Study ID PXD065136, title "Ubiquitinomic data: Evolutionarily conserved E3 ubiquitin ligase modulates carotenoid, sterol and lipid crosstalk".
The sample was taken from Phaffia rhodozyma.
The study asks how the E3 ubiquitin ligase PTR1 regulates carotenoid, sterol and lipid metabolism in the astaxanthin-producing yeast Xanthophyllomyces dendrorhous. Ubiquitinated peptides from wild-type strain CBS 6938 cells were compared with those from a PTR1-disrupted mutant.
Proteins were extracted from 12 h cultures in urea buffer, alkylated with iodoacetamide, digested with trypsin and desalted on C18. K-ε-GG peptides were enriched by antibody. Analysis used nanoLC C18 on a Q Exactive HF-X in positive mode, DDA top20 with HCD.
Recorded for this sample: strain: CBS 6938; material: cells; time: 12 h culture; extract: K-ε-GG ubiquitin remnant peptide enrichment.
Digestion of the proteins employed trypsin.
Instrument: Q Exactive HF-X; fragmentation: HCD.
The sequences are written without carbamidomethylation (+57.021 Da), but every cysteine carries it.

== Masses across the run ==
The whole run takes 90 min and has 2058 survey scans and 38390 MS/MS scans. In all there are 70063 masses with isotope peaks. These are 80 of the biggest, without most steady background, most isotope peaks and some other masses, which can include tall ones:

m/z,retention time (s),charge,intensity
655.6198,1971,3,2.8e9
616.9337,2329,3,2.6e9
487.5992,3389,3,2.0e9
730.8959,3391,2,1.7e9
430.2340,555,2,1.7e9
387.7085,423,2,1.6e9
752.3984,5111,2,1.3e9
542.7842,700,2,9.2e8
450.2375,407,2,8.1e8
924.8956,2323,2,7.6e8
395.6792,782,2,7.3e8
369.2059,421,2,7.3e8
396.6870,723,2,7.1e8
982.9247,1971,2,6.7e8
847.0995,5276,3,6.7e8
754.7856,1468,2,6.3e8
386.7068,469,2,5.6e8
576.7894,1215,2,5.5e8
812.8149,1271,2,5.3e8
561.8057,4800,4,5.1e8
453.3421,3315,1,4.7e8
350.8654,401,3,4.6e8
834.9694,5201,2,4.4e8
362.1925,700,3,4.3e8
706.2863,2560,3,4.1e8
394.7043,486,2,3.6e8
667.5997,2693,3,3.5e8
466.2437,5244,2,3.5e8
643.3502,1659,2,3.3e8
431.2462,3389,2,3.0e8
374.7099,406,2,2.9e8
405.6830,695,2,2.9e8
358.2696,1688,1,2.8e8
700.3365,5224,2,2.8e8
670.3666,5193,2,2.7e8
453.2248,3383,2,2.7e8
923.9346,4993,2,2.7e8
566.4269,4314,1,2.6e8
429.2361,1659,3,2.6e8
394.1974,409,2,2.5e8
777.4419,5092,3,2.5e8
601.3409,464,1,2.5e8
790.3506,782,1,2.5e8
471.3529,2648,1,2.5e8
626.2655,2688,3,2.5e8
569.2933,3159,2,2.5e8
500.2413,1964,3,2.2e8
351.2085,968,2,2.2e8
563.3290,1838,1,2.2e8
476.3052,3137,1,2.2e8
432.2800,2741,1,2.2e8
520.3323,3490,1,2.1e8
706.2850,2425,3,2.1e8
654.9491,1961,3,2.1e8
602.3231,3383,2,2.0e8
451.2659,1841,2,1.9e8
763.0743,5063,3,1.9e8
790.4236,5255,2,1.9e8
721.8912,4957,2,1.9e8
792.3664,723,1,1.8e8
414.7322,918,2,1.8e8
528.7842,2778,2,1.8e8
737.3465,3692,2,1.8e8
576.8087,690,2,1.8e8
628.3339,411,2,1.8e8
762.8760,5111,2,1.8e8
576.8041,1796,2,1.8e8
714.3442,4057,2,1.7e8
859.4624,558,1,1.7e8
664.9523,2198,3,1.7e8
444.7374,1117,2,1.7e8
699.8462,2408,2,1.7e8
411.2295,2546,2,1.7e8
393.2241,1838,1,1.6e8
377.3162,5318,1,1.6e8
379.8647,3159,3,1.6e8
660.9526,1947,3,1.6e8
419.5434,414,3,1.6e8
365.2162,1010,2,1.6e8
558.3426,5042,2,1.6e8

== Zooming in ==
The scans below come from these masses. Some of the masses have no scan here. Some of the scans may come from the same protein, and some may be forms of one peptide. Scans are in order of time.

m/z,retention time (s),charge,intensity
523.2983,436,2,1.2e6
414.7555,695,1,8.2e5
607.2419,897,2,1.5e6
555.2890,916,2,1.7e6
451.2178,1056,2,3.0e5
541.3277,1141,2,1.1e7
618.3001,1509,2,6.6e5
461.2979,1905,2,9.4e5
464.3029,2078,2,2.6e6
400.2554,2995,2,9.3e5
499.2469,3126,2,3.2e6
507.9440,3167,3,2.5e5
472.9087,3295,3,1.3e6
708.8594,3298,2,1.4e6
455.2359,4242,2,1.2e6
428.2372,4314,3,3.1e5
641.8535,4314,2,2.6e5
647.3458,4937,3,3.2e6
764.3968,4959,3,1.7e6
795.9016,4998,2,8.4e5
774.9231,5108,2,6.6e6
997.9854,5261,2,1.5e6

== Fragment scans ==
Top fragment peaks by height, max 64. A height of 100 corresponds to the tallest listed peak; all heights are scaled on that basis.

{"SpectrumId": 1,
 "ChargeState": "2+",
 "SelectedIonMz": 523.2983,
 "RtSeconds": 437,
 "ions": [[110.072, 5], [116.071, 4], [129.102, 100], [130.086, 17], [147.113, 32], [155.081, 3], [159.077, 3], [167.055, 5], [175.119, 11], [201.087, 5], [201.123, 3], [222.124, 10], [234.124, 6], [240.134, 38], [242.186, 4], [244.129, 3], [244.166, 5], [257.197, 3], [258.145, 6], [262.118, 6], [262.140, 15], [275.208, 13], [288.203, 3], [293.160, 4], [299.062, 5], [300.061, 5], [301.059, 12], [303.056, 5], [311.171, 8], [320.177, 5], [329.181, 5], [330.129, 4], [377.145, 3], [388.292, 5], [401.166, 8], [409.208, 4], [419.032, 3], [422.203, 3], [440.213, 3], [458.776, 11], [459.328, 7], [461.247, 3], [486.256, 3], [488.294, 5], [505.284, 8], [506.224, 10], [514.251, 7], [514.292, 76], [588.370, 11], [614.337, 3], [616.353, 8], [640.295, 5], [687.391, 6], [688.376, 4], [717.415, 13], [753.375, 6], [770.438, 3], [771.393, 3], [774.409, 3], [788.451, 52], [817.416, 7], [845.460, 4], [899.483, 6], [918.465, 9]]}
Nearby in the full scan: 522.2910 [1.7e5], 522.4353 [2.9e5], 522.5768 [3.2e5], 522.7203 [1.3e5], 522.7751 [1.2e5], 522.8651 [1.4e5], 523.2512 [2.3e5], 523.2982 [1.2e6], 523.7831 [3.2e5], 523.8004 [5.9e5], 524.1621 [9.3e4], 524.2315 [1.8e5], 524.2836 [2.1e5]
Top candidate: EKAEEALKK 0.99
From: Nascent polypeptide-associated complex subunit alpha (A0A0F7SJD4, Phaffia rhodozyma)
Assigned peaks: 129.10 (y1-H2O), 514.29 (precursor-H2O 2+), 788.45 (y7), 240.13 (b2-H2O), 147.11 (y1), 130.09 (y1-NH3), 275.21 (y2), 717.42 (y6), 458.78 (y8 2+), 588.37 (y5), 311.17 (b3-H2O), 401.17 (int AEEA), 459.33 (y4), 258.15 (b2), 753.38 (b7-H2O), 899.48 (b8), 329.18 (b3), 388.29 (y3), 640.30 (b6-H2O), 201.09 (int AE), 330.13 (int AEE), 242.19 (int LK), 440.21 (b4-H2O), 770.44 (y7-H2O), 771.39 (b7), 257.20 (y2-H2O)

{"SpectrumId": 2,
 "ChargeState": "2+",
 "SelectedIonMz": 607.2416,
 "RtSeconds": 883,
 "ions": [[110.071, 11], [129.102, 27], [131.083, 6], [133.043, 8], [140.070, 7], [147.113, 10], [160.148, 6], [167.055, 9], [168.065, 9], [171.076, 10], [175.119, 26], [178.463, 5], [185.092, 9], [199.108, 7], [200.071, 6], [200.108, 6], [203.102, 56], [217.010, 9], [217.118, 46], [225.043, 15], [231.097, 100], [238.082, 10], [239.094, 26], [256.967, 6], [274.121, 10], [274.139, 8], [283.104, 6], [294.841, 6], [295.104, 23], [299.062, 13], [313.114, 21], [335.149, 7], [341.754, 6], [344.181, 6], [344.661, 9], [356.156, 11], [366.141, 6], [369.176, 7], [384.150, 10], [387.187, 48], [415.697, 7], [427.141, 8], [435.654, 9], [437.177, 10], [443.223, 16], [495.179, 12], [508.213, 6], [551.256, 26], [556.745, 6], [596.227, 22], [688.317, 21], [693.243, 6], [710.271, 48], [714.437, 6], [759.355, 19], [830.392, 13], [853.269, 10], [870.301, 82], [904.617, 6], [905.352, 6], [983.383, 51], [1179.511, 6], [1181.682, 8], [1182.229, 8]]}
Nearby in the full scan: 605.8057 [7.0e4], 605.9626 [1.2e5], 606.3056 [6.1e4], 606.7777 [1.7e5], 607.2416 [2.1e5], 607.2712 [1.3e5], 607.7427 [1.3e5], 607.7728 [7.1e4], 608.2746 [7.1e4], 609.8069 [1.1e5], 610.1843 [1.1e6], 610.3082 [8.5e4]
Top candidate: TEICNTCCR 0.99
From: Pre-mRNA-splicing factor SLT11 (A0A0F7SX95, Phaffia rhodozyma)
Assigned peaks: 231.10 (b2), 870.30 (y6), 203.10 (a2), 983.38 (y7), 710.27 (y5), 175.12 (y1), 596.23 (y4), 495.18 (y3), 274.12 (int IC), 853.27 (y6-NH3), 435.65 (y6 2+), 427.14 (y6-NH3 2+), 133.04 (immonium C(cam)), 335.15 (y2), 344.18 (b3), 693.24 (y5-NH3)

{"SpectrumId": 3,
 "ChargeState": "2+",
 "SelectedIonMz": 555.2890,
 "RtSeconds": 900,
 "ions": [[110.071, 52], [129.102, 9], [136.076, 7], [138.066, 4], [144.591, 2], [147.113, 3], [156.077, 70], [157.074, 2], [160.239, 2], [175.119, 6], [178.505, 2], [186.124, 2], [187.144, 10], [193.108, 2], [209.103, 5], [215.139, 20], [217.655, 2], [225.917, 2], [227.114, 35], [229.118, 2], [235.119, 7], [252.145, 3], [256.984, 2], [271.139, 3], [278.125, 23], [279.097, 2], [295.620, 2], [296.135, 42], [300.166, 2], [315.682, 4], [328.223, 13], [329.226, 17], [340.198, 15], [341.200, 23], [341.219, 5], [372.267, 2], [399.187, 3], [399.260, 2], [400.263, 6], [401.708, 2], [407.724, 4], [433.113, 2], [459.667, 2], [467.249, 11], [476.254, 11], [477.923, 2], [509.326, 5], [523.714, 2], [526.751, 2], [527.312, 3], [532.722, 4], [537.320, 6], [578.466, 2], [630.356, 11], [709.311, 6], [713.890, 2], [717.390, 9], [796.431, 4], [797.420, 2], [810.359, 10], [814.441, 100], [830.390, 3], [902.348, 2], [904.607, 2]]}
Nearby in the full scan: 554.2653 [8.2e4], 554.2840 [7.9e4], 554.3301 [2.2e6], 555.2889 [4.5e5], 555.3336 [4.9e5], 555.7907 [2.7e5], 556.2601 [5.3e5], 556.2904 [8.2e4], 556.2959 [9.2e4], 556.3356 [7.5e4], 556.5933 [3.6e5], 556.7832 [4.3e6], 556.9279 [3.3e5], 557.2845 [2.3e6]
Top candidate: SAHPSPLSASR 0.85
From: Uracil-DNA glycosylase (UNG1, A0A0F7SWY2, Phaffia rhodozyma)
Assigned peaks: 814.44 (y8), 110.07 (immonium H), 296.14 (b3), 278.13 (b3-H2O), 476.25 (y9 2+), 467.25 (y9-H2O 2+), 630.36 (y6), 717.39 (y7), 235.12 (int HP), 175.12 (y1), 209.10 (int AH), 407.72 (y8 2+), 315.68 (y6 2+), 796.43 (y8-H2O), 797.42 (y8-NH3)

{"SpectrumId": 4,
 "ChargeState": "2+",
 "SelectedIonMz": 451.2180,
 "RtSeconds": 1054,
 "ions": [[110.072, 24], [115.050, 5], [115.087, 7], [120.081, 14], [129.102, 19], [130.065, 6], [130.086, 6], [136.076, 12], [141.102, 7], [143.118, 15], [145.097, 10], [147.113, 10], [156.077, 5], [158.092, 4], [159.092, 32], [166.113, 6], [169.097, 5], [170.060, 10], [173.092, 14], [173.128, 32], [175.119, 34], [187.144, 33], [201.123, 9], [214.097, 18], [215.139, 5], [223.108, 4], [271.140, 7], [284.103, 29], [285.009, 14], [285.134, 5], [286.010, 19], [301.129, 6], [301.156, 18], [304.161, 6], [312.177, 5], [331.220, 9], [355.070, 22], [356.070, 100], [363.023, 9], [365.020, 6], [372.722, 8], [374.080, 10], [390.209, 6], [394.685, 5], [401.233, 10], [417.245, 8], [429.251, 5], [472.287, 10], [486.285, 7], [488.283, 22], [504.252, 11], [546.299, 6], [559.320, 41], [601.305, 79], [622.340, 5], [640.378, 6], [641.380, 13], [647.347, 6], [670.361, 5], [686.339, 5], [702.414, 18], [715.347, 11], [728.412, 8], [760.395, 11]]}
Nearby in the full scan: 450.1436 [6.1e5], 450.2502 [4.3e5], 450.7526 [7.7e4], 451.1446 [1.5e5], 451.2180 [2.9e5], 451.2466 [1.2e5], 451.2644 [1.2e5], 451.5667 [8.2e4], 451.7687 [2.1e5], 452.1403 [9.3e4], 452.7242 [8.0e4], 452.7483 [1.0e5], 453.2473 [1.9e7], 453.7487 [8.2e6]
Top candidate: WNPGQGSR 0.98
From: Pre-mRNA-splicing factor SLT11 (A0A0F7SX95, Phaffia rhodozyma)
Assigned peaks: 601.31 (y6), 175.12 (y1), 159.09 (immonium W), 284.10 (b2-NH3), 301.16 (y6 2+), 715.35 (y7), 504.25 (y5), 301.13 (b2), 158.09 (y1-NH3)

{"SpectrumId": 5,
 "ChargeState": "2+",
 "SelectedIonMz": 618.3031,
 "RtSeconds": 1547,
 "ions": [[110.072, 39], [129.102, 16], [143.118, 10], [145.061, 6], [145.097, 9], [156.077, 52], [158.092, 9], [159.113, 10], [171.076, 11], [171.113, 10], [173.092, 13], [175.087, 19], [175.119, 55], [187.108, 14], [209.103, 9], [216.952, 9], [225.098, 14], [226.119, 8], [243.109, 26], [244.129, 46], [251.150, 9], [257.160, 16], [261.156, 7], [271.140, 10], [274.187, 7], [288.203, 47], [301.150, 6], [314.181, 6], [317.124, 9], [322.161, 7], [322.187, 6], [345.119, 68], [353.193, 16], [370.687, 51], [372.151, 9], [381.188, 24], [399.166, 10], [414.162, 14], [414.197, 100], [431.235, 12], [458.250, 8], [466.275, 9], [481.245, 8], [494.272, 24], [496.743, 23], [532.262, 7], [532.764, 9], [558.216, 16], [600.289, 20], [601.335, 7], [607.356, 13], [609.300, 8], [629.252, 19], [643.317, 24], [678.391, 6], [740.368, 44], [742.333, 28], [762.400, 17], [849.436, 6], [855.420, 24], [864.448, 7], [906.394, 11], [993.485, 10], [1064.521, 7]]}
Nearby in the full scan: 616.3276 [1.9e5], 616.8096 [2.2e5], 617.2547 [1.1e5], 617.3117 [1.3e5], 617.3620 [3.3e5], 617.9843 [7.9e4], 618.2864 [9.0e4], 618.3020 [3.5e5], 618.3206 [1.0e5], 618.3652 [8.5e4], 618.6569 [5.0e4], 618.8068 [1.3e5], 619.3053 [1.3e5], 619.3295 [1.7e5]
Top candidate: TAAHLLAGEESH 0.99
From: Multiple inositol polyphosphate phosphatase (A0A0F7SLJ4, Phaffia rhodozyma)
Assigned peaks: 156.08 (y1), 244.13 (b3), 110.07 (immonium H), 742.33 (y7), 243.11 (y2), 855.42 (y8), 381.19 (b4), 494.27 (b5), 496.74 (y9 2+), 629.25 (y6), 558.22 (y5), 353.19 (a4), 225.10 (y2-H2O), 173.09 (b2), 607.36 (b6), 466.28 (a5), 372.15 (y3), 145.10 (a2), 226.12 (b3-H2O), 609.30 (precursor-H2O 2+), 532.26 (y10 2+), 322.19 (int AHL), 678.39 (b7)

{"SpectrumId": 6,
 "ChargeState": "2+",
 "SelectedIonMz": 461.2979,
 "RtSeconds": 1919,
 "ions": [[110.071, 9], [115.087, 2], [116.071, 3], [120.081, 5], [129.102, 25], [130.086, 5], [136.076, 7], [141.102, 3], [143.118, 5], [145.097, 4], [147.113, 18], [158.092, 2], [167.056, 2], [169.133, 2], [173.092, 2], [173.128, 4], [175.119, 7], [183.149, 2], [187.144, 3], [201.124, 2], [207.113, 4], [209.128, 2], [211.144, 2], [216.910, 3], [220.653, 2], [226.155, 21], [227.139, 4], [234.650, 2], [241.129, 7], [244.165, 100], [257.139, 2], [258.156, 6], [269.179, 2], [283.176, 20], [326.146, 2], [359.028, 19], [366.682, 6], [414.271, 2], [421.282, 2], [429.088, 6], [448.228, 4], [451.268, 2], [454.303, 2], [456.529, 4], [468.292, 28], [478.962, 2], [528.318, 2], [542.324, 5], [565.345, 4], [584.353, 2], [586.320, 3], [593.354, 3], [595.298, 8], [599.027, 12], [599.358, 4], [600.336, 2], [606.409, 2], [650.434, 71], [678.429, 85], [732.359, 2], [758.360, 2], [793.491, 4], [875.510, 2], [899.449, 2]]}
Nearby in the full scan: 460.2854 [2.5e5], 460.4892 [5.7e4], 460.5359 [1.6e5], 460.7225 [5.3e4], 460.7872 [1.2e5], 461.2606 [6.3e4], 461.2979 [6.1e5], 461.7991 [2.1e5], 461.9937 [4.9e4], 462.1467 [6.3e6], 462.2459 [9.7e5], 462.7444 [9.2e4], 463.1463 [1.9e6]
Top candidate: TRPLPIPK 0.98
From: Multiple inositol polyphosphate phosphatase (A0A0F7SLJ4, Phaffia rhodozyma)
Assigned peaks: 244.17 (y2), 678.43 (b6), 650.43 (a6), 468.29 (b4), 129.10 (y1-H2O), 226.16 (y2-H2O), 283.18 (b5 2+), 147.11 (y1), 241.13 (b2-NH3), 258.16 (b2), 130.09 (y1-NH3), 565.35 (b5), 227.14 (y2-NH3), 183.15 (int PL-CO), 451.27 (b4-NH3), 211.14 (int PL), 454.30 (y4), 234.65 (b4 2+), 421.28 (int PLPI)
Probably mixed in: STHFWSR (2+, m/z 460.72): 175.12 (y1), 326.15 (b3), 448.23 (y3), 595.30 (y4), 732.36 (y5)

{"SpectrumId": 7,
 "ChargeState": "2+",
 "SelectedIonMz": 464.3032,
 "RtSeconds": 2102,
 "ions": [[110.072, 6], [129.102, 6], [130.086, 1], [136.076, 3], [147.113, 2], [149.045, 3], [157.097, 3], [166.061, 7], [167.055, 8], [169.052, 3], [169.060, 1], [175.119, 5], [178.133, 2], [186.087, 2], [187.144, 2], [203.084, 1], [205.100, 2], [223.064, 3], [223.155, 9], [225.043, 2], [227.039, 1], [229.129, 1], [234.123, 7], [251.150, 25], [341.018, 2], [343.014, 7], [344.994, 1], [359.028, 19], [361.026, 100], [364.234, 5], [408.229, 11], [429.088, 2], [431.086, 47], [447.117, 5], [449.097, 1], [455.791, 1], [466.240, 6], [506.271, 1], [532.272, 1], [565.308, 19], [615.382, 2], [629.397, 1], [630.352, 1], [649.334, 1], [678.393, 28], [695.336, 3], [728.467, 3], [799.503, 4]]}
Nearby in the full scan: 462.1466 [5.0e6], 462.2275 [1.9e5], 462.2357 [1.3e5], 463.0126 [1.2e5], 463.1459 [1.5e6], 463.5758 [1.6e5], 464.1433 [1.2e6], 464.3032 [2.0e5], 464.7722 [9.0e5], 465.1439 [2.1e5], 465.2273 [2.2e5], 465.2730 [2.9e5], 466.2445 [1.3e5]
Top candidate: KALANLGLK 0.85; or KAIVLQQK 0.05
The fragments do not clearly separate these candidates.
From: Nascent polypeptide-associated complex subunit alpha (A0A0F7SJD4, Phaffia rhodozyma)
Assigned peaks (top candidate): 129.10 (y1-H2O), 799.50 (y8), 728.47 (y7), 147.11 (y1), 615.38 (y6), 130.09 (y1-NH3), 455.79 (precursor-NH3 2+)

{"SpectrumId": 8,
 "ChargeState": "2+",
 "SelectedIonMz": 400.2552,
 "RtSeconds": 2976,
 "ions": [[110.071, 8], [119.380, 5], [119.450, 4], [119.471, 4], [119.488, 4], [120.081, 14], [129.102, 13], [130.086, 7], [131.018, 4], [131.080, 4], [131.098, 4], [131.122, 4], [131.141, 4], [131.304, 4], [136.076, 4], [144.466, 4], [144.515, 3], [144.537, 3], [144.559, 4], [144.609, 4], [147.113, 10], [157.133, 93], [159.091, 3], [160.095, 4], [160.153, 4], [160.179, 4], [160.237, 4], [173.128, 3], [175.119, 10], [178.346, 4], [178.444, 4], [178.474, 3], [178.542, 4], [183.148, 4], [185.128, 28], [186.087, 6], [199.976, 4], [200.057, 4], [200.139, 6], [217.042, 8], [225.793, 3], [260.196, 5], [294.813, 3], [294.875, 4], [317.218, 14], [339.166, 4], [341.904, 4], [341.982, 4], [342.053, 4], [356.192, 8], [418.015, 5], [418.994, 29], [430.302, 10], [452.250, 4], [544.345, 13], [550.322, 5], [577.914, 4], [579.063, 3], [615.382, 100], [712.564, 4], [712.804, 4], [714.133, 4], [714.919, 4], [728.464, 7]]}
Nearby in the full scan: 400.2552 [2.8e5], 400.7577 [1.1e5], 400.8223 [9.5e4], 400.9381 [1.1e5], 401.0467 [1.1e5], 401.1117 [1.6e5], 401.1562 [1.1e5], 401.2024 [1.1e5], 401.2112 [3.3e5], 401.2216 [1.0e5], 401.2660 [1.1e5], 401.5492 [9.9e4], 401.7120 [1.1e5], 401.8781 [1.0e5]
Against scan 7, this peptide measures about 128.10 Da lighter. Shared peaks include that scan's y1, y6 and y7.
Top candidate: ALANLGLK 0.99
From: Nascent polypeptide-associated complex subunit alpha (A0A0F7SJD4, Phaffia rhodozyma)
Assigned peaks: 615.38 (y6), 157.13 (a2), 185.13 (b2), 317.22 (y3), 544.35 (y5), 129.10 (y1-H2O), 147.11 (y1), 430.30 (y4), 356.19 (int ANLG), 728.46 (y7), 130.09 (y1-NH3), 186.09 (int AN), 260.20 (y2)

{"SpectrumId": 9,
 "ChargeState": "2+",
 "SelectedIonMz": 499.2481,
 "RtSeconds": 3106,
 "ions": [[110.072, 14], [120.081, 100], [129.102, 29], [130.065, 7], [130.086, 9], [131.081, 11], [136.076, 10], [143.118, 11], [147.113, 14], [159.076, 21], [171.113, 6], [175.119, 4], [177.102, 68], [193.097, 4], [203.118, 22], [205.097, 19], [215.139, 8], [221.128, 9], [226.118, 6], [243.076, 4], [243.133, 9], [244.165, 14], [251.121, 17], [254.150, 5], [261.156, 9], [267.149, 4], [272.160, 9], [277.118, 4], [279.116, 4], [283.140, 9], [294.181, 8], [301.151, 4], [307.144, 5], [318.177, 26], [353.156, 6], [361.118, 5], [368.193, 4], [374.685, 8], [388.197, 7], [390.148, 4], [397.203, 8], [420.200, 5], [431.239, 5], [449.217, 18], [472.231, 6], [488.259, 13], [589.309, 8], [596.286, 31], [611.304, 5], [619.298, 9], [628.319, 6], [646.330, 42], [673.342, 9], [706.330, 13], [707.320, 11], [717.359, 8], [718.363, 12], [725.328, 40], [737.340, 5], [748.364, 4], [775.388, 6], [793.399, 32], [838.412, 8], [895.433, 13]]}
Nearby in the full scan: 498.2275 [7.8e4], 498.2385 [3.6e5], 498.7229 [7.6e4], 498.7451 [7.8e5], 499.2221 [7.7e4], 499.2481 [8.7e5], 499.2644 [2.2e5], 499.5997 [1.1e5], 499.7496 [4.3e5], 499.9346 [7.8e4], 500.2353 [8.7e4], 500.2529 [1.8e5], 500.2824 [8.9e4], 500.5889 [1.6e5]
Top candidate: GFFGTGHFK 0.99
From: Uracil-DNA glycosylase (UNG1, A0A0F7SWY2, Phaffia rhodozyma)
Assigned peaks: 120.08 (immonium F), 177.10 (a2), 646.33 (y6), 793.40 (y7), 129.10 (y1-H2O), 159.08 (int GT), 205.10 (b2), 147.11 (y1), 110.07 (immonium H), 488.26 (y4), 131.08 (int GT-CO), 130.09 (y1-NH3), 294.18 (y2), 589.31 (y5), 397.20 (y7 2+), 388.20 (y7-H2O 2+), 775.39 (y7-H2O), 353.16 (int GTGH), 628.32 (y6-H2O), 431.24 (y3)

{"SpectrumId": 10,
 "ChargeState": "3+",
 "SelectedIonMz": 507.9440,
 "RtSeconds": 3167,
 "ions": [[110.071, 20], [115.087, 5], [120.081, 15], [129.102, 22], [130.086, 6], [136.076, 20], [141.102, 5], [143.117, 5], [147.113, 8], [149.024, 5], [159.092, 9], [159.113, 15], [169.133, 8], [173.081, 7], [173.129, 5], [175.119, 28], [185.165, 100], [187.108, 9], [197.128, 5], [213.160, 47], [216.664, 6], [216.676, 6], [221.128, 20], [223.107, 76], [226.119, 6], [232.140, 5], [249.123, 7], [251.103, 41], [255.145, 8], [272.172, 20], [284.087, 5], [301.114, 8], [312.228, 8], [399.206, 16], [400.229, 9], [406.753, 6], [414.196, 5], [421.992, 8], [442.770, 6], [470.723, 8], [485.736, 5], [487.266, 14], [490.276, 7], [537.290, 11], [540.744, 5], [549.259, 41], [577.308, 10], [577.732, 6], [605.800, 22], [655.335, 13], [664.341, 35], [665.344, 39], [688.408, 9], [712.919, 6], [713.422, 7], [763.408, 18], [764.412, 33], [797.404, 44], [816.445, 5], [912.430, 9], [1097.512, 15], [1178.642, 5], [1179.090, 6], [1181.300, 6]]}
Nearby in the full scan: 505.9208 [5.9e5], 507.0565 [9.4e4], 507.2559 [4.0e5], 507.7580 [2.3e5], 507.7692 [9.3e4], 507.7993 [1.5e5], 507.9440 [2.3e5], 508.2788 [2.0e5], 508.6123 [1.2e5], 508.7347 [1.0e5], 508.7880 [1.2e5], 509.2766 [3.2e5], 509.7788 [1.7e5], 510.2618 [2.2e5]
Top candidate: LVVIGQDPYHQPR 0.99
From: Uracil-DNA glycosylase (UNG1, A0A0F7SWY2, Phaffia rhodozyma)
Assigned peaks: 185.17 (a2), 213.16 (b2), 797.40 (y6), 549.26 (y9 2+), 665.34 (b12-H2O 2+), 175.12 (y1), 605.80 (y10 2+), 272.17 (y2), 110.07 (immonium H), 136.08 (immonium Y), 399.21 (y6 2+), 1097.51 (y9), 655.34 (y11 2+), 537.29 (y4), 912.43 (y7), 400.23 (y3), 255.15 (y2-NH3), 301.11 (int GQD), 312.23 (b3), 226.12 (int QP), 540.74 (y9-NH3 2+), 414.20 (int IGQD)
Probably mixed in: SYVSSFAPR (2+, m/z 507.26): 251.10 (b2), 490.28 (y4), 577.31 (y5), 664.34 (y6), 763.41 (y7)

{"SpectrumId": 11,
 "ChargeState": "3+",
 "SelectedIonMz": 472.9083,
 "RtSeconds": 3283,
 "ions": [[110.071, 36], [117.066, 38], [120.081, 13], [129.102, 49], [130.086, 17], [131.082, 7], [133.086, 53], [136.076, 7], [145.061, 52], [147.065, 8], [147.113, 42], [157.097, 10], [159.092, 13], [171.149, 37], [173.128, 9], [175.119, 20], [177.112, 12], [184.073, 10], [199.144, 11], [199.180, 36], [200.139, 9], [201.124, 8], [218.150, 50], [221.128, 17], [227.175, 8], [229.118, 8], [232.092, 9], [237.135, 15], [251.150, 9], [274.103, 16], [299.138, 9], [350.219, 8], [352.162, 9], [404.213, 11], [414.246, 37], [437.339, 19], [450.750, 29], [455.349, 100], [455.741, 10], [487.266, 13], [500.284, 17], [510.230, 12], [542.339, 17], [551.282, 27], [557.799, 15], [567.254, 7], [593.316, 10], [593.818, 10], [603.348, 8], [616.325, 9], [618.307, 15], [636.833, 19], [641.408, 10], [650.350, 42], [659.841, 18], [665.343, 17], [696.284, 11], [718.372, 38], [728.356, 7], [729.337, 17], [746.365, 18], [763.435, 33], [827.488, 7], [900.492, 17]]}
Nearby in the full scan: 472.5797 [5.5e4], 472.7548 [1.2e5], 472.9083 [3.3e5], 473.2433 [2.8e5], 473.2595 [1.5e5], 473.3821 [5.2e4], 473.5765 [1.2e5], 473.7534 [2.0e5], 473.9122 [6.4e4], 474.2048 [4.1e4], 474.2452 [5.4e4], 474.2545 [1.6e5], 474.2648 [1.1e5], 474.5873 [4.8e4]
Top candidate: SGSADVHIVFGEAK 0.99
From: Nascent polypeptide-associated complex subunit alpha (A0A0F7SJD4, Phaffia rhodozyma)
Assigned peaks: 145.06 (b2), 218.15 (y2), 129.10 (y1-H2O), 147.11 (y1), 650.35 (y6), 117.07 (a2), 110.07 (immonium H), 763.44 (y7), 450.75 (y8 2+), 551.28 (y5), 636.83 (y12 2+), 900.49 (y8), 500.28 (y9 2+), 665.34 (y13 2+), 130.09 (y1-NH3), 274.10 (int SAD), 557.80 (y10 2+), 120.08 (immonium F), 404.21 (y4), 593.82 (y11 2+ iso1), 593.32 (y11 2+), 232.09 (b3), 352.16 (int DVH), 200.14 (y2-H2O), 350.22 (int VHI), 201.12 (y2-NH3)

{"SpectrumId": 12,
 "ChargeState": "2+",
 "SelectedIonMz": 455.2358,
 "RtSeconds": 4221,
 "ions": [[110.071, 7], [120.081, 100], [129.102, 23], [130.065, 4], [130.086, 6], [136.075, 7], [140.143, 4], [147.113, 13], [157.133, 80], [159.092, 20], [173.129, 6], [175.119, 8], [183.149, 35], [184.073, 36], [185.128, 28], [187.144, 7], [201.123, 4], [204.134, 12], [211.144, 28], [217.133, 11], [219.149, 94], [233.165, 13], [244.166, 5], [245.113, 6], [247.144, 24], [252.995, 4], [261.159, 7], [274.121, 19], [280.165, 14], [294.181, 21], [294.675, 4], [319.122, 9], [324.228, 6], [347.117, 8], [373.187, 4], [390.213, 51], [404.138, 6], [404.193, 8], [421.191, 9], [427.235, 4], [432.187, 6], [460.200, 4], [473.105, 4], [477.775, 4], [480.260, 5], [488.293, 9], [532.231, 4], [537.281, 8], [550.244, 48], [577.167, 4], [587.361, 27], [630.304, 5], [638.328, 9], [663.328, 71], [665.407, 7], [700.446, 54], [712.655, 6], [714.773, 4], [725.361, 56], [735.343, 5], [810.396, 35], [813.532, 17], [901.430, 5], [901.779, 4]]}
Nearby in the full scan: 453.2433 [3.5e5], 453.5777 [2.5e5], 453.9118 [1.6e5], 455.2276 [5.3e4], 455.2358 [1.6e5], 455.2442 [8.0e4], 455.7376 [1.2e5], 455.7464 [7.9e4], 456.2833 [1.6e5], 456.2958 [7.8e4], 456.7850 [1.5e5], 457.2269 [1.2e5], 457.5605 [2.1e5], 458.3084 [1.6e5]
Top candidate: VFICWGK 0.99
From: Uracil-DNA glycosylase (UNG1, A0A0F7SWY2, Phaffia rhodozyma)
Assigned peaks: 120.08 (immonium F), 219.15 (a2), 663.33 (y5), 390.21 (y3), 550.24 (y4), 810.40 (y6), 247.14 (b2), 129.10 (y1-H2O), 159.09 (immonium W), 274.12 (int IC), 147.11 (y1), 233.17 (int FI-CO), 204.13 (y2), 421.19 (int FIC), 319.12 (int CW-CO), 347.12 (int CW), 261.16 (int FI), 130.09 (y1-NH3), 404.14 (int CWG), 373.19 (y3-NH3), 532.23 (y4-H2O), 460.20 (int ICW)

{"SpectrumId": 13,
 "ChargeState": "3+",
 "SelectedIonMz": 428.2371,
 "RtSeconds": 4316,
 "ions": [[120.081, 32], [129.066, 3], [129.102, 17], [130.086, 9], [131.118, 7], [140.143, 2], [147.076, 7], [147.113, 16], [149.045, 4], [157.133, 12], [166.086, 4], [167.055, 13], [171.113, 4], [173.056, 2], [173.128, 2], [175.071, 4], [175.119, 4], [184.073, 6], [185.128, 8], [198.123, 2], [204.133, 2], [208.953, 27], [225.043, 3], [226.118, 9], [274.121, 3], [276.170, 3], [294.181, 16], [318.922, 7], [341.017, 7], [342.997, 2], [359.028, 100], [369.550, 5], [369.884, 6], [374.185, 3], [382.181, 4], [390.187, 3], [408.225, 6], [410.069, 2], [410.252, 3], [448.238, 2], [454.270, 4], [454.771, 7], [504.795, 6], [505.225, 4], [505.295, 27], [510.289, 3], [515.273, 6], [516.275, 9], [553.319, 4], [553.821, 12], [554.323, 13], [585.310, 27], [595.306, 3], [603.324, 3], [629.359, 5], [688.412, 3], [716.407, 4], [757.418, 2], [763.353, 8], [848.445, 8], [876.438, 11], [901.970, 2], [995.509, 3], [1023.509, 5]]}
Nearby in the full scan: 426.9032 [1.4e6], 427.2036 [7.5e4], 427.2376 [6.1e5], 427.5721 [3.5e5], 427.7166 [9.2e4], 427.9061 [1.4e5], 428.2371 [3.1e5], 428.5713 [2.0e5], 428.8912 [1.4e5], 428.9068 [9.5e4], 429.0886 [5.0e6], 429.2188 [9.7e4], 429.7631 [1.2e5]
Top candidate: ICTRPFTIFK 0.90
From: Pre-mRNA-splicing factor SLT11 (A0A0F7SX95, Phaffia rhodozyma)
Assigned peaks: 120.08 (immonium F), 505.30 (y8 2+), 585.31 (y9 2+), 129.10 (y1-H2O), 294.18 (y2), 147.11 (y1), 876.44 (b7), 130.09 (y1-NH3), 848.45 (a7), 454.77 (y7 2+), 276.17 (y2-H2O), 274.12 (b2), 204.13 (y3 2+)

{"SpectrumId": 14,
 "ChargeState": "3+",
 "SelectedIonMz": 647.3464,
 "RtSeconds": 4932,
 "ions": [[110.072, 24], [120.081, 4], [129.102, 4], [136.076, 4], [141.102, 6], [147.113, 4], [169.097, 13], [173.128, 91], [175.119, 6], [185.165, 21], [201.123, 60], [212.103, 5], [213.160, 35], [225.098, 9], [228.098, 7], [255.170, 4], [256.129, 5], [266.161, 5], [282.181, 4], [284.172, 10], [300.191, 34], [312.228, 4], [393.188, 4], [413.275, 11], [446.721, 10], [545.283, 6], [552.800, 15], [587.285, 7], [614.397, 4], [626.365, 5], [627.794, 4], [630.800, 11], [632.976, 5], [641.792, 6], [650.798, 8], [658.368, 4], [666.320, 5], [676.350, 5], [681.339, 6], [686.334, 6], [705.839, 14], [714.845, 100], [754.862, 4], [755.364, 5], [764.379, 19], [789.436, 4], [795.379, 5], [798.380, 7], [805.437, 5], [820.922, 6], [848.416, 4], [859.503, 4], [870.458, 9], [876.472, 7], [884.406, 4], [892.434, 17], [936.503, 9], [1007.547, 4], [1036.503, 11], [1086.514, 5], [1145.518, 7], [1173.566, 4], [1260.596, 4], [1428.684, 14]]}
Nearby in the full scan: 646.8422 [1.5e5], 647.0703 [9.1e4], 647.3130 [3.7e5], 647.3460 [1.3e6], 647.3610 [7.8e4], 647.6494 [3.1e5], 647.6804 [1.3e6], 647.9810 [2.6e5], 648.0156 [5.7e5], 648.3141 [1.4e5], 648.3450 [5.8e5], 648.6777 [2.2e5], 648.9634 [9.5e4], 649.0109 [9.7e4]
Top candidate: SIVLVPASHCAFLNFHK 0.99
From: Pre-mRNA-splicing factor SLT11 (A0A0F7SX95, Phaffia rhodozyma)
Assigned peaks: 714.85 (y12 2+), 173.13 (a2), 201.12 (b2), 213.16 (int IV), 300.19 (b3), 110.07 (immonium H), 185.17 (int IV-CO), 764.38 (y13 2+), 705.84 (y12-H2O 2+), 1428.68 (y12), 169.10 (int PA), 630.80 (y10 2+), 413.28 (b4), 1036.50 (y8), 284.17 (y2), 870.46 (y15 2+), 225.10 (int SH), 587.29 (y9 2+), 876.47 (y7), 141.10 (int PA-CO), 820.92 (y14 2+), 545.28 (y4), 805.44 (y6), 666.32 (y11 2+), 256.13 (int PAS), 266.16 (y2-H2O), 147.11 (y1), 129.10 (y1-H2O), 312.23 (int VLV), 1260.60 (y10), 658.37 (y5), 393.19 (int PASH), 120.08 (immonium F), 1173.57 (y9), 282.18 (b3-H2O)

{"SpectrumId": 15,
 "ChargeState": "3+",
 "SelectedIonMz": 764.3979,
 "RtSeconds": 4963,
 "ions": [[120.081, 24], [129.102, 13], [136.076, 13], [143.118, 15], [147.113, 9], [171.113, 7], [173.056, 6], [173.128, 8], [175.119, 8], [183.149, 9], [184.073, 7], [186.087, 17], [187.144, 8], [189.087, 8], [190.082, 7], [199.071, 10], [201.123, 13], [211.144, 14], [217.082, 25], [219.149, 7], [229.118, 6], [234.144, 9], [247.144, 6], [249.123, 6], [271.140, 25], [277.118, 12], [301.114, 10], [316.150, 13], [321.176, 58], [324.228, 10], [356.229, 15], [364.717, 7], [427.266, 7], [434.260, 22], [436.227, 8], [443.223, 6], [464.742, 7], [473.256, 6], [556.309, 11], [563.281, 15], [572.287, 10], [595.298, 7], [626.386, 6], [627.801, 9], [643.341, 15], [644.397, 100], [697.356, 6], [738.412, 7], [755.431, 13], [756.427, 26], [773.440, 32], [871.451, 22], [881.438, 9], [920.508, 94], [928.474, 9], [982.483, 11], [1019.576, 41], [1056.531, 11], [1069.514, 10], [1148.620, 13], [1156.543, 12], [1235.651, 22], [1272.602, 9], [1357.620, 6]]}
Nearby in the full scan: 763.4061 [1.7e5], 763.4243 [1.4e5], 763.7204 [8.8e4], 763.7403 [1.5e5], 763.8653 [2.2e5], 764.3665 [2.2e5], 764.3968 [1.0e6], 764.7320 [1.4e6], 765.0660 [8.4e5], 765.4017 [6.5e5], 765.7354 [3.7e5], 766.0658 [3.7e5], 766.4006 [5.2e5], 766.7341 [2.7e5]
Top candidate: LK(+114.04)AESLDGQSEVFEPLISSK 0.99
From: Sulfate/bicarbonate/oxalate exchanger SAT-1 and related transporters (SLC26 family) (A0A0F7SIX1, Phaffia rhodozyma)
Assigned peaks: 644.40 (y6), 920.51 (y8), 321.18 (y3), 1019.58 (y9), 773.44 (y7), 756.43 (b6), 217.08 (int ES), 120.08 (immonium F), 434.26 (y4), 871.45 (b7), 1235.65 (y11), 186.09 (int GQ), 563.28 (b10-H2O 2+), 356.23 (b2), 643.34 (b5), 211.14 (int PL), 201.12 (int SL), 1148.62 (y10), 755.43 (y7-H2O), 129.10 (y1-H2O), 316.15 (int SLD), 277.12 (int FE), 1056.53 (b9), 556.31 (b4), 324.23 (int PLI), 301.11 (int DGQ), 199.07 (int ES-H2O), 572.29 (b10 2+), 234.14 (y2), 1272.60 (b11), 928.47 (b8), 147.11 (y1), 627.80 (b11-H2O 2+), 183.15 (int PL-CO), 173.13 (int SL-CO), 436.23 (b7 2+), 189.09 (int ES-CO), 427.27 (b3), 738.41 (b6-H2O), 219.15 (int VF-CO), 464.74 (b8 2+), 229.12 (int LD), 173.06 (int DG), 247.14 (int VF), 443.22 (int K(+114.04)AE), 249.12 (int FE-CO), 626.39 (y6-H2O)

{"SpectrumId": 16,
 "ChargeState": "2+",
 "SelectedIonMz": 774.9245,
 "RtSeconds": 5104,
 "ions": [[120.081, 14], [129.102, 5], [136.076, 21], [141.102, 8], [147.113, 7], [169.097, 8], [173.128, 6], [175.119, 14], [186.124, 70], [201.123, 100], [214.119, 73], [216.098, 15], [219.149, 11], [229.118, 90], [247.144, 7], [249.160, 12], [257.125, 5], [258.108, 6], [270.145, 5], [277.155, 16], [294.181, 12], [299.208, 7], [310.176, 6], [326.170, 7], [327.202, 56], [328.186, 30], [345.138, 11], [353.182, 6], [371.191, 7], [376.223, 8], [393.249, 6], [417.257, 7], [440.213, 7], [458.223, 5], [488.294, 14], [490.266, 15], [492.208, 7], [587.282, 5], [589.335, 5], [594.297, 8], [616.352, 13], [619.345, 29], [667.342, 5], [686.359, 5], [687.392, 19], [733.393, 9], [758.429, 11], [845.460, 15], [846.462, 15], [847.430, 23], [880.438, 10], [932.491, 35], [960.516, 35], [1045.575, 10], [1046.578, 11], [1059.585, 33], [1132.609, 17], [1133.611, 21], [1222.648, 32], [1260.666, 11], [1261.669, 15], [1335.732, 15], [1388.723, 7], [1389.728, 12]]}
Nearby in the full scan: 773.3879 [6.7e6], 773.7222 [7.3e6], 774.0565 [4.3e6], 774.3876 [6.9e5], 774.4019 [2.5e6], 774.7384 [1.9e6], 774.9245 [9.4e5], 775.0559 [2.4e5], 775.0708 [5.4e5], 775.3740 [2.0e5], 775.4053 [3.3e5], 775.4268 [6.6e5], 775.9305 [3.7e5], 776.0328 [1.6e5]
Top candidate: NVLYVINNPEVFK 0.99
From: Nascent polypeptide-associated complex subunit alpha (A0A0F7SJD4, Phaffia rhodozyma)
Assigned peaks: 201.12 (int EV-CO), 229.12 (int EV), 214.12 (b2), 186.12 (a2), 327.20 (b3), 960.52 (y8), 1059.59 (y9), 1222.65 (y10), 619.35 (y5), 847.43 (y7), 136.08 (immonium Y), 277.16 (y2-NH3), 1335.73 (y11), 490.27 (b4), 120.08 (immonium F), 294.18 (y2), 219.15 (int VF-CO), 733.39 (y6), 376.22 (y3-NH3), 147.11 (y1), 299.21 (a3), 247.14 (int VF), 326.17 (int PEV), 440.21 (int NPEV), 310.18 (b3-NH3), 393.25 (y3), 589.34 (b5), 129.10 (y1-H2O)

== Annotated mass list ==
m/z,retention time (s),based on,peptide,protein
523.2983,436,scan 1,EKAEEALKK,Nascent polypeptide-associated complex subunit alpha (A0A0F7SJD4)
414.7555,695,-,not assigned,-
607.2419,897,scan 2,TEICNTCCR,Pre-mRNA-splicing factor SLT11 (A0A0F7SX95)
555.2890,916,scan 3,SAHPSPLSASR,UNG1
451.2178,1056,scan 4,WNPGQGSR,Pre-mRNA-splicing factor SLT11 (A0A0F7SX95)
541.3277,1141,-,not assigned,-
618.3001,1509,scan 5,TAAHLLAGEESH,Multiple inositol polyphosphate phosphatase (A0A0F7SLJ4)
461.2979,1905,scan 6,TRPLPIPK,Multiple inositol polyphosphate phosphatase (A0A0F7SLJ4)
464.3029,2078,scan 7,KALANLGLK,Nascent polypeptide-associated complex subunit alpha (A0A0F7SJD4)
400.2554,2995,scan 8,ALANLGLK,Nascent polypeptide-associated complex subunit alpha (A0A0F7SJD4)
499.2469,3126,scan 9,GFFGTGHFK,UNG1
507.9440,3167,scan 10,LVVIGQDPYHQPR,UNG1
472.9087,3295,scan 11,SGSADVHIVFGEAK,Nascent polypeptide-associated complex subunit alpha (A0A0F7SJD4)
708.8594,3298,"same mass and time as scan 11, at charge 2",SGSADVHIVFGEAK,Nascent polypeptide-associated complex subunit alpha (A0A0F7SJD4)
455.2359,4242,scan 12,VFICWGK,UNG1
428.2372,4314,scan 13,ICTRPFTIFK,Pre-mRNA-splicing factor SLT11 (A0A0F7SX95)
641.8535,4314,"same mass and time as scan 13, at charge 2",ICTRPFTIFK,Pre-mRNA-splicing factor SLT11 (A0A0F7SX95)
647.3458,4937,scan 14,SIVLVPASHCAFLNFHK,Pre-mRNA-splicing factor SLT11 (A0A0F7SX95)
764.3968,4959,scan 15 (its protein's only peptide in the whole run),LK(+114.04)AESLDGQSEVFEPLISSK,Sulfate/bicarbonate/oxalate exchanger SAT-1 and related transporters (SLC26 family) (A0A0F7SIX1) (rests on one peptide)
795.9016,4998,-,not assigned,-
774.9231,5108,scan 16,NVLYVINNPEVFK,Nascent polypeptide-associated complex subunit alpha (A0A0F7SJD4)
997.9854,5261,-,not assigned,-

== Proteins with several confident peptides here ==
- Scans 1, 7, 8, 11 and 16: 5 peptides of Nascent polypeptide-associated complex subunit alpha (A0A0F7SJD4, Phaffia rhodozyma). These scans cover residues 38-46, 61-87 and 160-168 of its 182 residues.
- Scans 2, 4, 13 and 14: 4 peptides of Pre-mRNA-splicing factor SLT11 (A0A0F7SX95, Phaffia rhodozyma). These scans cover residues 44-61, 65-73 and 263-279 of its 323 residues.
- Scans 3, 9, 10 and 12: 4 peptides of Uracil-DNA glycosylase (UNG1, A0A0F7SWY2, Phaffia rhodozyma). These scans cover residues 168-180, 270-276 and 297-316 of its 367 residues.
- Scans 5 and 6: 2 peptides of Multiple inositol polyphosphate phosphatase (A0A0F7SLJ4, Phaffia rhodozyma). These scans cover residues 358-369 and 395-402 of its 548 residues.